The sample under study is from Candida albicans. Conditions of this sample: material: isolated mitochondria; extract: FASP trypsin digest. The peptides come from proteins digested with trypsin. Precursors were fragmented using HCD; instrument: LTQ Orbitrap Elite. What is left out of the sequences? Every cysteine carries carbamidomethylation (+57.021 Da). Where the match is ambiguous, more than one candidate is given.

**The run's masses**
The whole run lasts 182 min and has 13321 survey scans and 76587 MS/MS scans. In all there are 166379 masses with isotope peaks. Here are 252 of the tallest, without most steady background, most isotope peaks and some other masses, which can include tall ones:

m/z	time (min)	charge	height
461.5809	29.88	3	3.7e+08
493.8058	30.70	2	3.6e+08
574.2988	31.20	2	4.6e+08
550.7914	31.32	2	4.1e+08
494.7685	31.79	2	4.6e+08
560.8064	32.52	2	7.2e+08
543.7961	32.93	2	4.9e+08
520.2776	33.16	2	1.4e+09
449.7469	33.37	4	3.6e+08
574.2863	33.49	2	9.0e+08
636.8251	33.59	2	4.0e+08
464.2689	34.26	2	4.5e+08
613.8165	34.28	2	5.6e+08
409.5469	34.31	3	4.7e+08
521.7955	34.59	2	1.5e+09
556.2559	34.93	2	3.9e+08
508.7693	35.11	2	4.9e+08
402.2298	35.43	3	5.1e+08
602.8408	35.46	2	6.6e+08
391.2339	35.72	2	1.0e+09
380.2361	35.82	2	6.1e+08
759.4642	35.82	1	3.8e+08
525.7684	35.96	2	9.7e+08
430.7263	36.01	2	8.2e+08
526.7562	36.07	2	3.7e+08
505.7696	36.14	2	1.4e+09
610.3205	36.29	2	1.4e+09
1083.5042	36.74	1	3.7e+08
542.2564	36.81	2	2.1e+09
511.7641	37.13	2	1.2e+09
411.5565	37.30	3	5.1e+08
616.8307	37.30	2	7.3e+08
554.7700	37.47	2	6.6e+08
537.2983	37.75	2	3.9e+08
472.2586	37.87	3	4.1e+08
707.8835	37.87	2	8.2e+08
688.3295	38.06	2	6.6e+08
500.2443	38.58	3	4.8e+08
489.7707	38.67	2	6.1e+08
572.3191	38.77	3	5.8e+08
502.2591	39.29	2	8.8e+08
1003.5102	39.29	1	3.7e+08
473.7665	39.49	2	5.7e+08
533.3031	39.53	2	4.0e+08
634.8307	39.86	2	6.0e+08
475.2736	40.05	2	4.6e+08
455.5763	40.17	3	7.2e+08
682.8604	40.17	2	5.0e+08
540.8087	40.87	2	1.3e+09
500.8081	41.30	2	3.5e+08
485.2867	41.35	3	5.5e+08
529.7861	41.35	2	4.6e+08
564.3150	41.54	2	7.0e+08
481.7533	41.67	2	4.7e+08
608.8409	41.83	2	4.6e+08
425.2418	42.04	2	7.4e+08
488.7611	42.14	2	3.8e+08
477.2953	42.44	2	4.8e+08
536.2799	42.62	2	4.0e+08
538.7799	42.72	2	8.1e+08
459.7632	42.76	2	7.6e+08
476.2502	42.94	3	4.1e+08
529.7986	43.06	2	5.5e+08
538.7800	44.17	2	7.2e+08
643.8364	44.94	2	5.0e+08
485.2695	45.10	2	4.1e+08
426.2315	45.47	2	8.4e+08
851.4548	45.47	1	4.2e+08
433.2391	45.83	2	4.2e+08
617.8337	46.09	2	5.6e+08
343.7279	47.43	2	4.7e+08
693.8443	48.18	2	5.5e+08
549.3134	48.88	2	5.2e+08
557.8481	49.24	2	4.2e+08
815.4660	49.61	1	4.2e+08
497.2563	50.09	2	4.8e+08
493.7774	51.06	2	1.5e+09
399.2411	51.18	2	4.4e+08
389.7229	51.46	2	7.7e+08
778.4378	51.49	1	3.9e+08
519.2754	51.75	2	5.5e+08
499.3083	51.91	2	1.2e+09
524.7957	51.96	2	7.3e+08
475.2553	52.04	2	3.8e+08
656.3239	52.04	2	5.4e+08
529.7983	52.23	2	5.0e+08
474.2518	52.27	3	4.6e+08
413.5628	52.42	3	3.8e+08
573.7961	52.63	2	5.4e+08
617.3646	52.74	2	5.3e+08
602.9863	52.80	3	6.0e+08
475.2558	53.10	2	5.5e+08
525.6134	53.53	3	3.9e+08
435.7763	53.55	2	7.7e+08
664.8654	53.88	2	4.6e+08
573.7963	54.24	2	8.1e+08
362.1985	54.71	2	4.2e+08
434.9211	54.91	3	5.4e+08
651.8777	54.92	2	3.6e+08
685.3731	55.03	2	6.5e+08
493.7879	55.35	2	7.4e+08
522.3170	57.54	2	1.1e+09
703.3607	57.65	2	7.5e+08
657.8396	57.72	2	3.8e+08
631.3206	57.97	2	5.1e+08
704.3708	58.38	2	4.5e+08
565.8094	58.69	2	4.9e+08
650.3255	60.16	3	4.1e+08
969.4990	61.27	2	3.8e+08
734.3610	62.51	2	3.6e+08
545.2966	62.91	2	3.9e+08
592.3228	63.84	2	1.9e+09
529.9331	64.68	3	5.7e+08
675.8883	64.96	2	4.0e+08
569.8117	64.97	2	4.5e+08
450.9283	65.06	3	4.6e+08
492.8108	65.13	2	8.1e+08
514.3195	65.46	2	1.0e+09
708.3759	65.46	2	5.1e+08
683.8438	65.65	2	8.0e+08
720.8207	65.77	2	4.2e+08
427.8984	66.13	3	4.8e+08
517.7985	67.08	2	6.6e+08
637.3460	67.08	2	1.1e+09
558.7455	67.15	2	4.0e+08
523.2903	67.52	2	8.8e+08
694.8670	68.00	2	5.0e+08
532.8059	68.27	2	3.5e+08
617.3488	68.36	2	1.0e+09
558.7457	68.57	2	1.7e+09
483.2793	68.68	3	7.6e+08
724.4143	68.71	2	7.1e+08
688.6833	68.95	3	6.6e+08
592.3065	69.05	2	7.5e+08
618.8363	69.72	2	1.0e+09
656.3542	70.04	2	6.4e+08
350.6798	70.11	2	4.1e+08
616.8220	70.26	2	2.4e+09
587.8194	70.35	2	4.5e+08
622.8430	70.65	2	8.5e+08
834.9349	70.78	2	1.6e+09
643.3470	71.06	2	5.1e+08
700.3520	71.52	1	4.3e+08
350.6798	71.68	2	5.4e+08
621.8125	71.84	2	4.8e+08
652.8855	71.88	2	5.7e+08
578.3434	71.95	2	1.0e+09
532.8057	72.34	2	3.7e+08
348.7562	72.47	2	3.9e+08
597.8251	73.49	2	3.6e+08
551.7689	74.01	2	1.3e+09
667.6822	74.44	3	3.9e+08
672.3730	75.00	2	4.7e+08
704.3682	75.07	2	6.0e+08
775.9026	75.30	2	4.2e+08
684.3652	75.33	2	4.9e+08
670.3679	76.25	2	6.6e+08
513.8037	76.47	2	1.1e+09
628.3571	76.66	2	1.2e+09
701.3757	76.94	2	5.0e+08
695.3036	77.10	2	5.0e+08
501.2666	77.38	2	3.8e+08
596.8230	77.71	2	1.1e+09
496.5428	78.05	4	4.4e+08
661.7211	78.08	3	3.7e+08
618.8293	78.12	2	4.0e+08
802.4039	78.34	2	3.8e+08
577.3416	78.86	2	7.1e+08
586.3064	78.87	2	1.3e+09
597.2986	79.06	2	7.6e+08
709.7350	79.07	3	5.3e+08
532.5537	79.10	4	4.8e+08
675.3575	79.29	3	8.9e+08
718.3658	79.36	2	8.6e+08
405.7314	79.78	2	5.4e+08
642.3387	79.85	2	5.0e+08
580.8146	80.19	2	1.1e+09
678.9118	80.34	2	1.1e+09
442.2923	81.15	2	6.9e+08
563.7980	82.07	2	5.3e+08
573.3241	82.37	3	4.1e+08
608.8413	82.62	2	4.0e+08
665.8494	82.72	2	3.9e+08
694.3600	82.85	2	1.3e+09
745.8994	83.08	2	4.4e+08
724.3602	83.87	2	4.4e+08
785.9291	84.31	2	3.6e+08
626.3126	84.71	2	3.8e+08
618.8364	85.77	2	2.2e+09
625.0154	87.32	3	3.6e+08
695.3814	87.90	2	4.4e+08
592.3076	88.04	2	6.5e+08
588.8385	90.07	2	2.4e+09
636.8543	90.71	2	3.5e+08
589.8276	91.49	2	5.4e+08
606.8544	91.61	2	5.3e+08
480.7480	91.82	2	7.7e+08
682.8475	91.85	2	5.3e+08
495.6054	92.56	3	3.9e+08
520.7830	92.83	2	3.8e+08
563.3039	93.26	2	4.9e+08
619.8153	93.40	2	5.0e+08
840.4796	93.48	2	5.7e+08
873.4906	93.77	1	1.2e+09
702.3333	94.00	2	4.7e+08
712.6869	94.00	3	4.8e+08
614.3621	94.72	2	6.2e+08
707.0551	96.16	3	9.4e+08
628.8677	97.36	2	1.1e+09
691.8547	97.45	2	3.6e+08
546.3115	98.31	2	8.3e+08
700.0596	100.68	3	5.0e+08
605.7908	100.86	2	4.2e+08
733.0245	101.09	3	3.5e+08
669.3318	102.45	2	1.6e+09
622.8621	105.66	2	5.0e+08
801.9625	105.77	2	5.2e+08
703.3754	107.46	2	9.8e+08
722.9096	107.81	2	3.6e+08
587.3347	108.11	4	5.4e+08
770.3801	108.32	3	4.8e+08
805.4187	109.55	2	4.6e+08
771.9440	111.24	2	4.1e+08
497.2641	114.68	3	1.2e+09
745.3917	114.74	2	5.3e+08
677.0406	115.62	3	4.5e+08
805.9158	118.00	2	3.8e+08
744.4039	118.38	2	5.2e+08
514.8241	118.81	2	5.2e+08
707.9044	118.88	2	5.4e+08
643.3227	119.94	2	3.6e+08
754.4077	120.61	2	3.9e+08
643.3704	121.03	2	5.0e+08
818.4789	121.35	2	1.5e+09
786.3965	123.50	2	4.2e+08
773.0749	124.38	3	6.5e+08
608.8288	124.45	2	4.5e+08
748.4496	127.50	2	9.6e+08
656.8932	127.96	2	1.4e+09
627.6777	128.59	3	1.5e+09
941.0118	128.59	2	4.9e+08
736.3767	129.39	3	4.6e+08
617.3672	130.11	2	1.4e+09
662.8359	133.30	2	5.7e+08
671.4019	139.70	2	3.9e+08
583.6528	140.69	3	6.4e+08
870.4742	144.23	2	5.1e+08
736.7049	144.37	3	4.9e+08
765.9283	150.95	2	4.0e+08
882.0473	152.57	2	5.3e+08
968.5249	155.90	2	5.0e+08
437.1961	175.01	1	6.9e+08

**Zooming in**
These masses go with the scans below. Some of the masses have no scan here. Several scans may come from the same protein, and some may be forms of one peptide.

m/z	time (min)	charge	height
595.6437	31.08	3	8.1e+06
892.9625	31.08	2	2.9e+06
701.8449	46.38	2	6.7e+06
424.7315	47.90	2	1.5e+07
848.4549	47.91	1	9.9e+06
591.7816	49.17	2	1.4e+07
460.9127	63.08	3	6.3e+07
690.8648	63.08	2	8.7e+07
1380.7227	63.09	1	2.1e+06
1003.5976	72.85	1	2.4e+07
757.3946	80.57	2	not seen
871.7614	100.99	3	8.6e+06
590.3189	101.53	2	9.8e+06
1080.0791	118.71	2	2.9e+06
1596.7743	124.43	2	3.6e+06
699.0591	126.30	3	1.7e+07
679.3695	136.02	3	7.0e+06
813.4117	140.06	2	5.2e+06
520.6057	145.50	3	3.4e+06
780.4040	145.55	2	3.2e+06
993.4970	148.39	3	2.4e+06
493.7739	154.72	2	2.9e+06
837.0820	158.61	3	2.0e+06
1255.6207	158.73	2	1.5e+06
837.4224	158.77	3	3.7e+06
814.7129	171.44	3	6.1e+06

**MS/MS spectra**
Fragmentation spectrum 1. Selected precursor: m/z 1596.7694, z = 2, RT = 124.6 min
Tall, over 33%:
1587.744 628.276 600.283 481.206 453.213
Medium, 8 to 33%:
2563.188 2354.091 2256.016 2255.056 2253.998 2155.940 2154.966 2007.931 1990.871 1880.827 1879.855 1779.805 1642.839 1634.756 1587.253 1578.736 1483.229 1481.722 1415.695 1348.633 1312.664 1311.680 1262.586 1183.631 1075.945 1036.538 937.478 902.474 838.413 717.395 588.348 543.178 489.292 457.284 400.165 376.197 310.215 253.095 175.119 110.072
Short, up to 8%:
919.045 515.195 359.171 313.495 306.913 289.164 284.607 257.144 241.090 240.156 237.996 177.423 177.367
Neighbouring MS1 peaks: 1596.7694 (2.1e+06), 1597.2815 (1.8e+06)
Leading candidate: no reliable match

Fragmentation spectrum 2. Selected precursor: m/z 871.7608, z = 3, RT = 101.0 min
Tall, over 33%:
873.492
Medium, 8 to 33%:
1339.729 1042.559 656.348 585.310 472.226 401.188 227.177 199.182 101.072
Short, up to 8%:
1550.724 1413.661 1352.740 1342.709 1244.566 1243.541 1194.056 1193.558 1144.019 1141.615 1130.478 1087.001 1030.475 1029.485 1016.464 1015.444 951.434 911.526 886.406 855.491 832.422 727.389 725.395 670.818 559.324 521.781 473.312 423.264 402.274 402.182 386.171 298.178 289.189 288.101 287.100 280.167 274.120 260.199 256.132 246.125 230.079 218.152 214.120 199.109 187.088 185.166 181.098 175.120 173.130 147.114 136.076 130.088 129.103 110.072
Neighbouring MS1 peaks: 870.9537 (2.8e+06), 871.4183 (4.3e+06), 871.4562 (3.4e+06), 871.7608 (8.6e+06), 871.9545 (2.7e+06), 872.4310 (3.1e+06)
Leading candidate: ILVNDGVYSTHGLIDESCSEYIK at M+1 (0.99)
Source protein: Replication protein A subunit (RFA1, Q5ACX4)
Fragment assignments:
110.07	imm H
129.10	y1-H2O
130.09	y1-NH3
136.08	imm Y
147.11	y1
199.18	a2
227.18	b2
260.20	y2
287.10	internal NDG
386.17	internal VNDG
423.26	y3
886.41	y7
951.43	y16++
1015.44	y8
1029.49	y18++
1087.00	y19++
1130.48	y9
1144.02	y20++
1193.56	y21++
1194.06	y21++ isotope
1413.66	y12
1550.72	y13

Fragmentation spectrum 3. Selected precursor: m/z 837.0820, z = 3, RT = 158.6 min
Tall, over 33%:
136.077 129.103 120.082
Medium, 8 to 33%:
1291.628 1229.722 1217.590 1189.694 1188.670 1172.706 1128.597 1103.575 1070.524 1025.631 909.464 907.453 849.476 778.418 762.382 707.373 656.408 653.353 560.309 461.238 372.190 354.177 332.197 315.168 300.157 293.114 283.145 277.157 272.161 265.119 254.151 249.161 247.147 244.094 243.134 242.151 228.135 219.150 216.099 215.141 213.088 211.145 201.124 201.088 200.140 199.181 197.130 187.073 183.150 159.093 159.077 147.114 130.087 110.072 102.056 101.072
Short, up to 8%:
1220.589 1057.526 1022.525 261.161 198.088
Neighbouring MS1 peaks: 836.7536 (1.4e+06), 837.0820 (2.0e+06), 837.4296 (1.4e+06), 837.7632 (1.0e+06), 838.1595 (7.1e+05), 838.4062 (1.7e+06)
Leading candidate: KIDSLVGESAQYFYEAFVEQGK at M+1 (0.95)
Source protein: Adenylyl cyclase-associated protein (SRV2, Q5A6P9)
Fragment assignments:
101.07	imm Q
102.06	imm E
120.08	imm F
129.10	y1-H2O
130.09	y1-NH3
136.08	imm Y
147.11	y1
315.17	y3-NH3
332.20	y3
461.24	y4
560.31	y5
656.41	b6
707.37	y6
778.42	y7
907.45	y8
1070.52	y9
1128.60	b11
1217.59	y10

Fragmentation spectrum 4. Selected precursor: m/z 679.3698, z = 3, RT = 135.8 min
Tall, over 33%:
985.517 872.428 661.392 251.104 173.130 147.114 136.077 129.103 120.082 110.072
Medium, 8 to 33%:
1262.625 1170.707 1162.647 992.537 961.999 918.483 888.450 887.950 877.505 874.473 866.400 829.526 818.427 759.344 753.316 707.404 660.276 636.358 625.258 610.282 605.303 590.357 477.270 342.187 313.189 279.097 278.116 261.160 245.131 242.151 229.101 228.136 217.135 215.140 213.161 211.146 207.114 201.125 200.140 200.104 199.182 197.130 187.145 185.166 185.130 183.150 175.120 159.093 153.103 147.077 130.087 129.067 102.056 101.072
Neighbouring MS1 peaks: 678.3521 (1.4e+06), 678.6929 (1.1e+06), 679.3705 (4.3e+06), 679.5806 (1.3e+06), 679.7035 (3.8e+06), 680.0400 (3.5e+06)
Leading candidate: EGHDSVQIPMILQITNIK (0.90)
Source protein: Replication protein A subunit (RFA1, Q5ACX4)
Fragment assignments:
101.07	imm Q
102.06	a1
110.07	imm H
129.10	y1-H2O
130.09	y1-NH3
147.11	y1
625.26	b6
636.36	y17+++
753.32	b7
829.53	y7
866.40	b8
1170.71	y10

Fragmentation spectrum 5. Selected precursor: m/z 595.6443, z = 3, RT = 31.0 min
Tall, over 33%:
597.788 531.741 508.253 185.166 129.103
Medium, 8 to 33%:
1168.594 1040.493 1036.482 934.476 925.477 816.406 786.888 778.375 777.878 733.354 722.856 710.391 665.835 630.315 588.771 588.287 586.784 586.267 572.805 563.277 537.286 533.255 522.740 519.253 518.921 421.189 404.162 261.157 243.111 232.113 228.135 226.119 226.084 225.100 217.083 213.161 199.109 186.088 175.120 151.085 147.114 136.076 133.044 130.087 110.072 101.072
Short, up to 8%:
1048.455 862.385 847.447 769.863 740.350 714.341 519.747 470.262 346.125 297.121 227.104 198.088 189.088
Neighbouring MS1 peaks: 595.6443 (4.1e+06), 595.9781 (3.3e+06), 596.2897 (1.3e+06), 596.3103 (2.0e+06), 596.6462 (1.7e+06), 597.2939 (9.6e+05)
Leading candidate: LVQNADATRPAQVCNK (0.99)
Source protein: Replication protein A subunit (RFA1, Q5ACX4)
Fragment assignments:
101.07	imm Q
129.10	y1-H2O
130.09	y1-NH3
133.04	imm C(cam)
147.11	y1
185.17	a2
213.16	b2
261.16	y2
404.16	y3-NH3
421.19	y3
537.29	y9++
572.81	y10++
630.32	y11++
665.84	y12++
714.34	y13-NH3++
722.86	y13++
777.88	y14-H2O++
778.38	y14-NH3++
786.89	y14++
816.41	y7

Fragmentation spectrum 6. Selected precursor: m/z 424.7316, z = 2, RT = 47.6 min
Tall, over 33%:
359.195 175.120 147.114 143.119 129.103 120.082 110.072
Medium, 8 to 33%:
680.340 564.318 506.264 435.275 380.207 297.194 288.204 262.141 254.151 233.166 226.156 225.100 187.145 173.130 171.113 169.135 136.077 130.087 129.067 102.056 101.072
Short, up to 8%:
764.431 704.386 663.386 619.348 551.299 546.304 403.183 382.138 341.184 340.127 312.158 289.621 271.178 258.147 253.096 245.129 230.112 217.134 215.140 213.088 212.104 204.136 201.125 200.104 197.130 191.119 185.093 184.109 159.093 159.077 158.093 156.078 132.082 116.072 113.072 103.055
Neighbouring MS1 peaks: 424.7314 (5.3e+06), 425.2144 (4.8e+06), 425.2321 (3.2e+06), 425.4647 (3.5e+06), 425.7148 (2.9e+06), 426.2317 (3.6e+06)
Leading candidate: AGTLFPDK (0.99)
Source protein: Complex I-B15 (CAALFM_C209830CA, A0A1D8PIL9)
Fragment assignments:
101.07	a2
120.08	imm F
129.07	b2
129.10	y1-H2O
130.09	y1-NH3
147.11	y1
212.10	b3-H2O
230.11	b3
262.14	y2
341.18	y3-H2O
359.20	y3
380.21	y7-H2O++
506.26	y4
619.35	y5
Probable second peptide in the scan: GAVSHDEHTTVEFIR, charge 4, m/z 425.21; its peaks: y1 175.12, y2 288.20, y3 435.28, y4 564.32, y5 663.39, y6 764.43

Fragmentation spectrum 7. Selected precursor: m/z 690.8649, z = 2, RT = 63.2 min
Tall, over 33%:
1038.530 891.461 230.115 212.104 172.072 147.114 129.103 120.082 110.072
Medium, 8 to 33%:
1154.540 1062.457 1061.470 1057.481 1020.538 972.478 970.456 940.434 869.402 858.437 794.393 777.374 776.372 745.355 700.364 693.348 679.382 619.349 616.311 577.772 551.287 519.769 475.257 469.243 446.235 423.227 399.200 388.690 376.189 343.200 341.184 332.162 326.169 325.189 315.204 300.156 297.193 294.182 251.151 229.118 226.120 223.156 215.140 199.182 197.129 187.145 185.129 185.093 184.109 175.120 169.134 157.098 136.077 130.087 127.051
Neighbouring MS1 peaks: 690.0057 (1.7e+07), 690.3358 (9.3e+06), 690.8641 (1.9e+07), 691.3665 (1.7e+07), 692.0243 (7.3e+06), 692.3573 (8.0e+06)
Against scan 6, the neutral mass is about 532.27 Da heavier. Recurring here: scan 6's b3 and y1. Shifted by that mass: that scan's y3 to 891.46 (y7 here), y4 to 1038.53 (y8 here).
Leading candidate: AGTLFPDKQFEK (0.99)
Source protein: Complex I-B15 (CAALFM_C209830CA, A0A1D8PIL9)
Fragment assignments:
120.08	imm F
129.10	y1-H2O
130.09	y1-NH3
147.11	y1
212.10	b3-H2O
230.12	b3
315.20	a4
325.19	b4-H2O
341.18	internal PDK
343.20	b4
423.23	y3
446.24	y7++
469.24	internal PDKQ
519.77	y8++
551.29	y4
616.31	internal PDKQF
679.38	y5
745.36	internal PDKQFE
891.46	y7
1038.53	y8

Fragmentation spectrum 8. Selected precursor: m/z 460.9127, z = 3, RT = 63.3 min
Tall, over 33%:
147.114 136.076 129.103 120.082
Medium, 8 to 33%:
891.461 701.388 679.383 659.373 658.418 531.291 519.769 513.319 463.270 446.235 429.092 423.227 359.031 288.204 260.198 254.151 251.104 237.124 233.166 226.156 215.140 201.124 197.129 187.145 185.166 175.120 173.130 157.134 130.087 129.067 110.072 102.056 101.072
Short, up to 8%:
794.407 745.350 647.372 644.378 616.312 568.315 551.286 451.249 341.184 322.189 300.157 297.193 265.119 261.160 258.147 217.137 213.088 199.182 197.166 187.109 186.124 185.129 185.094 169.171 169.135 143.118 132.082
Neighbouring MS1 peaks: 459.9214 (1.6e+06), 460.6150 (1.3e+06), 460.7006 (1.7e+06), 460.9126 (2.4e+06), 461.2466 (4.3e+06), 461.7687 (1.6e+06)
The same neutral mass as scan 7, at another charge and at about the same time. Recurring here: that scan's y1, y3, y4, y5, y7, y7++ and y8++.
Leading candidate: AGTLFPDKQFEK (0.99)
Source protein: Complex I-B15 (CAALFM_C209830CA, A0A1D8PIL9)
Fragment assignments:
101.07	a2
102.06	imm E
120.08	imm F
129.07	b2
129.10	y1-H2O
130.09	y1-NH3
147.11	y1
258.15	y2-H2O
341.18	internal PDK
423.23	y3
446.24	y7++
519.77	y8++
551.29	y4
616.31	internal PDKQF
679.38	y5
794.41	y6
891.46	y7

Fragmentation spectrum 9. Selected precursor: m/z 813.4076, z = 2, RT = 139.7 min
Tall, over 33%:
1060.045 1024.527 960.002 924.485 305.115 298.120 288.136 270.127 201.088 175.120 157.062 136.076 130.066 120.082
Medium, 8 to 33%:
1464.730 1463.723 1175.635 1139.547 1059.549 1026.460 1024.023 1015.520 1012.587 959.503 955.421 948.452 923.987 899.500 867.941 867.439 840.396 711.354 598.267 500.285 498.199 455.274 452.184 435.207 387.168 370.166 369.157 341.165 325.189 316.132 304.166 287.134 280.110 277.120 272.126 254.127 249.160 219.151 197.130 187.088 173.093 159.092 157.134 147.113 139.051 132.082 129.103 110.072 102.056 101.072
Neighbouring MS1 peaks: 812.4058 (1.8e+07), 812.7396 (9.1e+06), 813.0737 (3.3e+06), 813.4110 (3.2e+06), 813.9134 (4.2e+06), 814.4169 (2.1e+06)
Leading candidate: VFGFNLLDESDEIK (0.60) / none of these (0.40)
Source protein: Replication protein A subunit (RFA1, Q5ACX4), if the peptide is right
Fragment assignments:
102.06	imm E
120.08	imm F
129.10	y1-H2O
147.11	y1
219.15	a2
304.17	b3
948.45	y8

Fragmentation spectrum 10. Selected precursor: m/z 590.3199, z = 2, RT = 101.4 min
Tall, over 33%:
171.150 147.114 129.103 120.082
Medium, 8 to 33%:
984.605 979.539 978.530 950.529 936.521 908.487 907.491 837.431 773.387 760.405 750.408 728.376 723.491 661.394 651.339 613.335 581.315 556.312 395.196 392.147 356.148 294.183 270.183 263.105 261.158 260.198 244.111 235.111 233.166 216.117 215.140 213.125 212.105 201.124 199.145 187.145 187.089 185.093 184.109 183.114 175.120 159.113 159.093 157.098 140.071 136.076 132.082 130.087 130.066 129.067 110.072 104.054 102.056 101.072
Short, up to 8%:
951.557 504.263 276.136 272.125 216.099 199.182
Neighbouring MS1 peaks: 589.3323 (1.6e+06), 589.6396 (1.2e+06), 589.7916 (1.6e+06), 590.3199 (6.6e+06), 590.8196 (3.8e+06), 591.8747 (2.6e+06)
Leading candidate: QTLSVFDELK (0.99)
Source protein: Adenylyl cyclase-associated protein (SRV2, Q5A6P9)
Fragment assignments:
101.07	a1
102.06	imm E
120.08	imm F
129.10	y1-H2O
130.09	y1-NH3
147.11	y1
212.11	b2-H2O
260.20	y2
392.15	internal FDE
581.32	parent-H2O++
651.34	y5
750.41	y6
773.39	b7-H2O
950.53	y8

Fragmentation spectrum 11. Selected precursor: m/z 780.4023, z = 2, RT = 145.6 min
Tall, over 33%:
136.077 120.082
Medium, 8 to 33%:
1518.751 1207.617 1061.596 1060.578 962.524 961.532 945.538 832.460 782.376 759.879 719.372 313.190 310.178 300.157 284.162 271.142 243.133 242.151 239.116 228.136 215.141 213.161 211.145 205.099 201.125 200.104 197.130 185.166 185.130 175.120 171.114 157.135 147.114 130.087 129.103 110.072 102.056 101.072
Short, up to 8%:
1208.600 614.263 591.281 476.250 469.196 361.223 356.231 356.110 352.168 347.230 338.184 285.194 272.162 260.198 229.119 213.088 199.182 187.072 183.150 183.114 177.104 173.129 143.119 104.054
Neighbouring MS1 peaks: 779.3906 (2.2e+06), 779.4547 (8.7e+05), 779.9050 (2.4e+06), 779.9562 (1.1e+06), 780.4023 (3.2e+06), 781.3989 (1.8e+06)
Leading candidate: FGFFDILKDDSVR at M+1 (0.99)
Source protein: Monothiol glutaredoxin (GRX3, Q5AF81)
Fragment assignments:
120.08	imm F
175.12	y1
177.10	a2
205.10	b2
352.17	b3
361.22	y3
476.25	y4
591.28	y5
614.26	b5
719.37	y6
832.46	y7
945.54	y8
1060.58	y9

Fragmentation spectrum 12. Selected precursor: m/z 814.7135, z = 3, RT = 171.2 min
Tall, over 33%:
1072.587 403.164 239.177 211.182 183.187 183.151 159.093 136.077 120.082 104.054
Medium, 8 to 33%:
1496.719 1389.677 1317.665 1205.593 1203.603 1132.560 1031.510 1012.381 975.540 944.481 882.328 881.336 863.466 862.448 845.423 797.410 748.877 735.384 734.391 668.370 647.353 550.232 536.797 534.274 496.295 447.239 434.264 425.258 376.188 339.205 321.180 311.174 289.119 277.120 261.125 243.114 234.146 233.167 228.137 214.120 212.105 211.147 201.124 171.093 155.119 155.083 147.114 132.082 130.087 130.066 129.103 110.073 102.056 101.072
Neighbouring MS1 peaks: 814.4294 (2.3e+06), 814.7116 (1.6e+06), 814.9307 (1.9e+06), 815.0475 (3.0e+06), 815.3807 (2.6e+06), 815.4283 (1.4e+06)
Leading candidate: unknown

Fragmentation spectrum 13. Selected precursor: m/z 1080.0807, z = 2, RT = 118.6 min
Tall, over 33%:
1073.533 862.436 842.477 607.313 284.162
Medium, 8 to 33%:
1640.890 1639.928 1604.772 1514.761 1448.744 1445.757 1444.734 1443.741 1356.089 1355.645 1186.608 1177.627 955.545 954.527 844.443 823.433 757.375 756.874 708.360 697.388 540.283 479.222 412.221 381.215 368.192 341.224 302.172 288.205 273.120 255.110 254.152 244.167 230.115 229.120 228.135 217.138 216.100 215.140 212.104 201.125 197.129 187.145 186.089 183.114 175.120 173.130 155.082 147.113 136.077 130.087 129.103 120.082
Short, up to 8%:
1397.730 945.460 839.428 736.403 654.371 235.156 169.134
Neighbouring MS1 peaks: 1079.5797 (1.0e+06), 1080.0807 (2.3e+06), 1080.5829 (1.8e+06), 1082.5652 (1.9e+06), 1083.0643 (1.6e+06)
Leading candidate: TLSLTQAGSIIPNPGTPESFK at M+1 (0.99)
Source protein: Replication protein A subunit (RFA1, Q5ACX4)
Fragment assignments:
120.08	imm F
129.10	y1-H2O
130.09	y1-NH3
147.11	y1
155.08	internal PG
173.13	internal LS-CO
183.11	internal LS-H2O
187.15	a2
197.13	b2-H2O
201.13	internal LS
212.10	internal PN
215.14	b2
216.10	internal AGS
230.12	internal TQ
284.16	b3-H2O
302.17	b3
381.22	y3
607.31	y5
697.39	b7-H2O
708.36	y6
862.44	y8
954.53	b10-H2O
1073.53	y10
1186.61	y11
1443.74	y14
1444.73	y14 isotope

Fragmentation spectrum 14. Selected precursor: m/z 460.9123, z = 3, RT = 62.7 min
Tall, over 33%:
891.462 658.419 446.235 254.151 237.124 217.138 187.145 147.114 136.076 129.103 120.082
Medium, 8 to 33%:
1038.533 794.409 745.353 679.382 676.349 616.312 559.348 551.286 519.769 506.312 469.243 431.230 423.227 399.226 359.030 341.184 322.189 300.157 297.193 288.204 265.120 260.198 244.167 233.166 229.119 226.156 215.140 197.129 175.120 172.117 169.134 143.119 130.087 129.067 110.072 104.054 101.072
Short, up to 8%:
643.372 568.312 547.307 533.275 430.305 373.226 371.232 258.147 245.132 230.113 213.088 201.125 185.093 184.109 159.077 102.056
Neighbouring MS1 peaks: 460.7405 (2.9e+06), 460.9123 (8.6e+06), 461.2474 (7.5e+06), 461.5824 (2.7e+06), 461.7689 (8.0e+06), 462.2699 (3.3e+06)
The same neutral mass as scan 7, in a different charge state and at about the same time. The peaks in common include that scan's y1, y3, y4, y5, y7, y7++, y8 and y8++.
Leading candidate: AGTLFPDKQFEK (0.99)
Source protein: Complex I-B15 (CAALFM_C209830CA, A0A1D8PIL9)
Fragment assignments:
101.07	a2
102.06	imm E
120.08	imm F
129.07	b2
129.10	y1-H2O
130.09	y1-NH3
147.11	y1
230.11	b3
258.15	y2-H2O
341.18	internal PDK
423.23	y3
446.24	y7++
469.24	internal PDKQ
519.77	y8++
533.28	y4-H2O
551.29	y4
616.31	internal PDKQF
679.38	y5
745.35	internal PDKQFE
794.41	y6
891.46	y7
1038.53	y8

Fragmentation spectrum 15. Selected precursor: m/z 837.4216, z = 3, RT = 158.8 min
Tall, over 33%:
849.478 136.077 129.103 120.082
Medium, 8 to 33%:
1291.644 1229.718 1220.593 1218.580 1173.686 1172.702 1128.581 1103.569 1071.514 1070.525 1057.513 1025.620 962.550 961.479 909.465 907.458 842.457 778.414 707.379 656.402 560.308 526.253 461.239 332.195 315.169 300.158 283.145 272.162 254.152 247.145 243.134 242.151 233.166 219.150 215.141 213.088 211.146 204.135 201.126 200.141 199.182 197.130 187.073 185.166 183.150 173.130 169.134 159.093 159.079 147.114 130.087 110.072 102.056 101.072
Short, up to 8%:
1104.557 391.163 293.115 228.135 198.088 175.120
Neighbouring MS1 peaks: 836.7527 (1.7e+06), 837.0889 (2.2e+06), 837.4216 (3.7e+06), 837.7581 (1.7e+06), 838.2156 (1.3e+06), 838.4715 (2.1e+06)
Leading candidate: KIDSLVGESAQYFYEAFVEQGK at M+2 (0.99)
Source protein: Adenylyl cyclase-associated protein (SRV2, Q5A6P9)
Fragment assignments:
101.07	imm Q
102.06	imm E
120.08	imm F
129.10	y1-H2O
130.09	y1-NH3
136.08	imm Y
147.11	y1
204.14	y2
315.17	y3-NH3
332.20	y3
461.24	y4
560.31	y5
656.40	b6
707.38	y6
778.41	y7
907.46	y8
1070.53	y9

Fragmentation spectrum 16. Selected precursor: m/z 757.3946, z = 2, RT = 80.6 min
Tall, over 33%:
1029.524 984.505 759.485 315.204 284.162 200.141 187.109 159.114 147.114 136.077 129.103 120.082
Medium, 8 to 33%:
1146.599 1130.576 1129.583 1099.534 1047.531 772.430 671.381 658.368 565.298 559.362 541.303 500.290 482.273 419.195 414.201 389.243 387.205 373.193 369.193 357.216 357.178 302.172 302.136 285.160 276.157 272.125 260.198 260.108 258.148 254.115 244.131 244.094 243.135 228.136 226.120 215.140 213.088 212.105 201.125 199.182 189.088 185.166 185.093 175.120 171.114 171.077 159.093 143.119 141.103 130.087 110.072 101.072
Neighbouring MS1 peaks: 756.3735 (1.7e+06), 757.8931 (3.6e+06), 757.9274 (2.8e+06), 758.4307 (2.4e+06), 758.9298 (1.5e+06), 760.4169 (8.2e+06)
Leading candidate: TSLIDPDTPQDALK (0.99)
Source protein: Skn2p (SKN2, Q5AEC0)
Fragment assignments:
101.07	imm Q
129.10	y1-H2O
130.09	y1-NH3
147.11	y1
171.08	b2-H2O
189.09	b2
260.20	y2
284.16	b3-H2O
302.17	b3
671.38	y6
772.43	y7
984.51	y9
1099.53	y10

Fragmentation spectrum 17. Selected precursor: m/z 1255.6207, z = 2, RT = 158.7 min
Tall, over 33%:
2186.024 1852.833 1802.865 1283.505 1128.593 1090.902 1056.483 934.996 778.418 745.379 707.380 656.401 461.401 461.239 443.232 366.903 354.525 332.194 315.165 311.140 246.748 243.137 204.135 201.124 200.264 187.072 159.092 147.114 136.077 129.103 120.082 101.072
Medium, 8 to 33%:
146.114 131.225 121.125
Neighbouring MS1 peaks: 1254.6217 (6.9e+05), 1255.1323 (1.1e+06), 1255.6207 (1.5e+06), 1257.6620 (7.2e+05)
Leading candidate: KIDSLVGESAQYFYEAFVEQGK at M+2 (0.90)
Source protein: Adenylyl cyclase-associated protein (SRV2, Q5A6P9)
Fragment assignments:
101.07	imm Q
120.08	imm F
129.10	y1-H2O
136.08	imm Y
147.11	y1
187.07	internal GE
201.12	internal SL
204.14	y2
311.14	internal YF
315.17	y3-NH3
332.19	y3
443.23	y4-H2O
461.24	y4
656.40	b6
707.38	y6
778.42	y7
1128.59	b11
1852.83	y16

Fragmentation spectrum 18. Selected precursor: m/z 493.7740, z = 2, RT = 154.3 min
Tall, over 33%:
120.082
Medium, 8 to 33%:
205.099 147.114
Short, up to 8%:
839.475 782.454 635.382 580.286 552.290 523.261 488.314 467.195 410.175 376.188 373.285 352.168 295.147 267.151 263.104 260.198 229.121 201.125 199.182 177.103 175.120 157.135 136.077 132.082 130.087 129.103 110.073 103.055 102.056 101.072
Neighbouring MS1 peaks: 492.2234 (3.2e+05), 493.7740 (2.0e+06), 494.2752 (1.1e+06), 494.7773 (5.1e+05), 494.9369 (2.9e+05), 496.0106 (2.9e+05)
Leading candidate: FGFFDILK (0.99)
Source protein: Monothiol glutaredoxin (GRX3, Q5AF81)
Fragment assignments:
120.08	imm F
129.10	y1-H2O
130.09	y1-NH3
147.11	y1
177.10	a2
201.13	internal DI-CO
205.10	b2
229.12	internal DI
260.20	y2
263.10	internal FD
267.15	internal FF-CO
295.15	internal FF
352.17	b3
373.29	y3
376.19	internal FDI
410.18	internal FFD
467.20	internal GFFD
488.31	y4
523.26	internal FFDI
635.38	y5
782.45	y6
839.48	y7

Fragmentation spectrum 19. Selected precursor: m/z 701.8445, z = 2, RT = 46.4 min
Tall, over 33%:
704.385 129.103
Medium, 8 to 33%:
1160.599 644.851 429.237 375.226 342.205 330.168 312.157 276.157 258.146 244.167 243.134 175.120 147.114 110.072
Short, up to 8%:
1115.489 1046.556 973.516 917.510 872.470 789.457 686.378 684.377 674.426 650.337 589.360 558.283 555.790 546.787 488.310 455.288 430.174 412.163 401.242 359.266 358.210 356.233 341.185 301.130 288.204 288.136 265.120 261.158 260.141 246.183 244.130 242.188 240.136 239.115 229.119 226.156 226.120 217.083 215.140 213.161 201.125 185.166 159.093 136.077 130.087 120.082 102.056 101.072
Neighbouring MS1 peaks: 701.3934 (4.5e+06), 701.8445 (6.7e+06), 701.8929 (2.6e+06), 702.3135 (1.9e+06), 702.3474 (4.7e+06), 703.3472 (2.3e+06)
Leading candidate: EYHTTGVAWNPK (0.99)
Source protein: Adenylyl cyclase-associated protein (SRV2, Q5A6P9)
Fragment assignments:
102.06	a1
110.07	imm H
129.10	y1-H2O
130.09	y1-NH3
136.08	imm Y
147.11	y1
159.09	imm W
226.16	y2-H2O
244.17	y2
265.12	a2
341.19	y3-NH3
358.21	y3
412.16	b3-H2O
430.17	b3
546.79	y10-H2O++
555.79	y10++
872.47	y8
973.52	y9
Probable second peptide in the scan: IKNEQDATLTLR, charge 2, m/z 701.39; its peaks: y1 175.12, b2 242.19, y2 288.20, b3 356.23, y6 674.43, y8 917.51, y9 1046.56, y10 1160.60

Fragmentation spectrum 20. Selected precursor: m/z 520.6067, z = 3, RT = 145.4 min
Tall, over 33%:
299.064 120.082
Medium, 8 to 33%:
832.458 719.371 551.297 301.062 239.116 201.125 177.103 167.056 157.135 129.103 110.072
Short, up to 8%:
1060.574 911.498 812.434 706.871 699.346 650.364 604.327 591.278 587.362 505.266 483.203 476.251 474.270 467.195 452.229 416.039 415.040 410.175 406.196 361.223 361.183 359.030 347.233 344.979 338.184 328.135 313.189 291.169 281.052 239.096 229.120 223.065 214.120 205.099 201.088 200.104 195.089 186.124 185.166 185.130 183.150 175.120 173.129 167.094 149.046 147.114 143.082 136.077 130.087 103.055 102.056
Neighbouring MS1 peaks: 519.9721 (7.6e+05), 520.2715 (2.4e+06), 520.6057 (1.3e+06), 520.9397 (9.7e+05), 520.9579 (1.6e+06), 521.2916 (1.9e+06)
Leading candidate: FGFFDILKDDSVR at M+1 (0.98)
Source protein: Monothiol glutaredoxin (GRX3, Q5AF81)
Fragment assignments:
120.08	imm F
175.12	y1
177.10	a2
205.10	b2
361.22	y3
410.18	internal FFD
467.20	internal GFFD
476.25	y4
591.28	y5
604.33	y10++
719.37	y6
832.46	y7
1060.57	y9

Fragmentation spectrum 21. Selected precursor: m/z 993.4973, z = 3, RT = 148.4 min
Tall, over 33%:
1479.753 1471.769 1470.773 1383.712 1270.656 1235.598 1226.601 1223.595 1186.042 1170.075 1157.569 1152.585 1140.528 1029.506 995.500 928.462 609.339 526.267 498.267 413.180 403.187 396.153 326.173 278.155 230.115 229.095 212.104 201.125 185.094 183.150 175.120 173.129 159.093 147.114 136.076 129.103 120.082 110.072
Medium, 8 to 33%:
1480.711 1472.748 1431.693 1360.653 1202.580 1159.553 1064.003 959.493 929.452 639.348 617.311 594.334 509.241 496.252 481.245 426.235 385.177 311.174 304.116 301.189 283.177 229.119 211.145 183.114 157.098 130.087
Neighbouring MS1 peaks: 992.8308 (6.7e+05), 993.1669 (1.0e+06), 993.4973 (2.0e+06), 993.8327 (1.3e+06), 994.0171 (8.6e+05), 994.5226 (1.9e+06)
Leading candidate: SPNNIIPIDTYFLEHPEENYLTVMK at M+1 (0.90)
Source protein: Replication protein A subunit (RFA1, Q5ACX4)
Fragment assignments:
110.07	imm H
120.08	imm F
129.10	y1-H2O
130.09	y1-NH3
136.08	imm Y
147.11	y1
157.10	a2
185.09	b2
278.16	y2
326.17	internal PID
396.15	b4-NH3
413.18	b4
498.27	a5
509.24	b5-NH3
526.27	b5
639.35	b6
1170.08	y19++
1223.60	y10
1226.60	y20++
1360.65	y11
1470.77	b13-H2O
1471.77	b13-NH3

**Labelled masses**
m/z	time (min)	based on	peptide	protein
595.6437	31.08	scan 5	LVQNADATRPAQVCNK	RFA1
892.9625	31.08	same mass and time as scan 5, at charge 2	LVQNADATRPAQVCNK	RFA1
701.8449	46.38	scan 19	EYHTTGVAWNPK	SRV2
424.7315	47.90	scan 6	AGTLFPDK	Complex I-B15 (A0A1D8PIL9)
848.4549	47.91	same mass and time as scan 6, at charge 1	AGTLFPDK	Complex I-B15 (A0A1D8PIL9)
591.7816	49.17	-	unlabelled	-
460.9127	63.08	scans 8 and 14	AGTLFPDKQFEK	Complex I-B15 (A0A1D8PIL9)
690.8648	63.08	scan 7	AGTLFPDKQFEK	Complex I-B15 (A0A1D8PIL9)
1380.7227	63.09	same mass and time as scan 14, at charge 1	AGTLFPDKQFEK	Complex I-B15 (A0A1D8PIL9)
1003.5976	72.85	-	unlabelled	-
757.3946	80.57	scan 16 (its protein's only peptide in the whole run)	TSLIDPDTPQDALK	SKN2 (rests on one peptide)
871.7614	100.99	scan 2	ILVNDGVYSTHGLIDESCSEYIK at M+1	RFA1
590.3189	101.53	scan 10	QTLSVFDELK	SRV2
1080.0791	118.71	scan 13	TLSLTQAGSIIPNPGTPESFK at M+1	RFA1
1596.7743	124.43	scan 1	unlabelled	-
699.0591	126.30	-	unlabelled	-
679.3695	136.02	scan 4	EGHDSVQIPMILQITNIK	RFA1
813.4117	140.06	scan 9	VFGFNLLDESDEIK (uncertain)	RFA1, if the peptide is right
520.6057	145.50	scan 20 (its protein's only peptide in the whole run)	FGFFDILKDDSVR at M+1	GRX3 (rests on one peptide)
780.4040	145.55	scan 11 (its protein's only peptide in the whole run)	FGFFDILKDDSVR at M+1	GRX3 (rests on one peptide)
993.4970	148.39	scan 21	SPNNIIPIDTYFLEHPEENYLTVMK at M+1	RFA1
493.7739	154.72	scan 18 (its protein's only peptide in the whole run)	FGFFDILK	GRX3 (rests on one peptide)
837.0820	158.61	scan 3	KIDSLVGESAQYFYEAFVEQGK at M+1	SRV2
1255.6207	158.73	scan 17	KIDSLVGESAQYFYEAFVEQGK at M+2	SRV2
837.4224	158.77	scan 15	KIDSLVGESAQYFYEAFVEQGK at M+2	SRV2
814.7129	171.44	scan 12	unlabelled	-

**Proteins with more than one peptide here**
- Scans 2, 4, 5, 13 and 21: 5 peptides of Replication protein A subunit (RFA1, Q5ACX4). These scans cover residues 18-35, 49-71, 111-135, 387-407 and 481-496 of its 624 residues. Scan 9 may belong here too.
- Scans 3, 10, 15, 17 and 19: 3 peptides of Adenylyl cyclase-associated protein (SRV2, Q5A6P9). These scans cover residues 111-132, 233-242 and 247-258 of its 545 residues.
- Scans 6, 7, 8 and 14: 2 peptides of Complex I-B15 (CAALFM_C209830CA, A0A1D8PIL9). These scans cover residues 2-13 of its 80 residues.
- Scans 11, 18 and 20: 2 peptides of Monothiol glutaredoxin (GRX3, Q5AF81). These scans cover residues 196-208 of its 253 residues.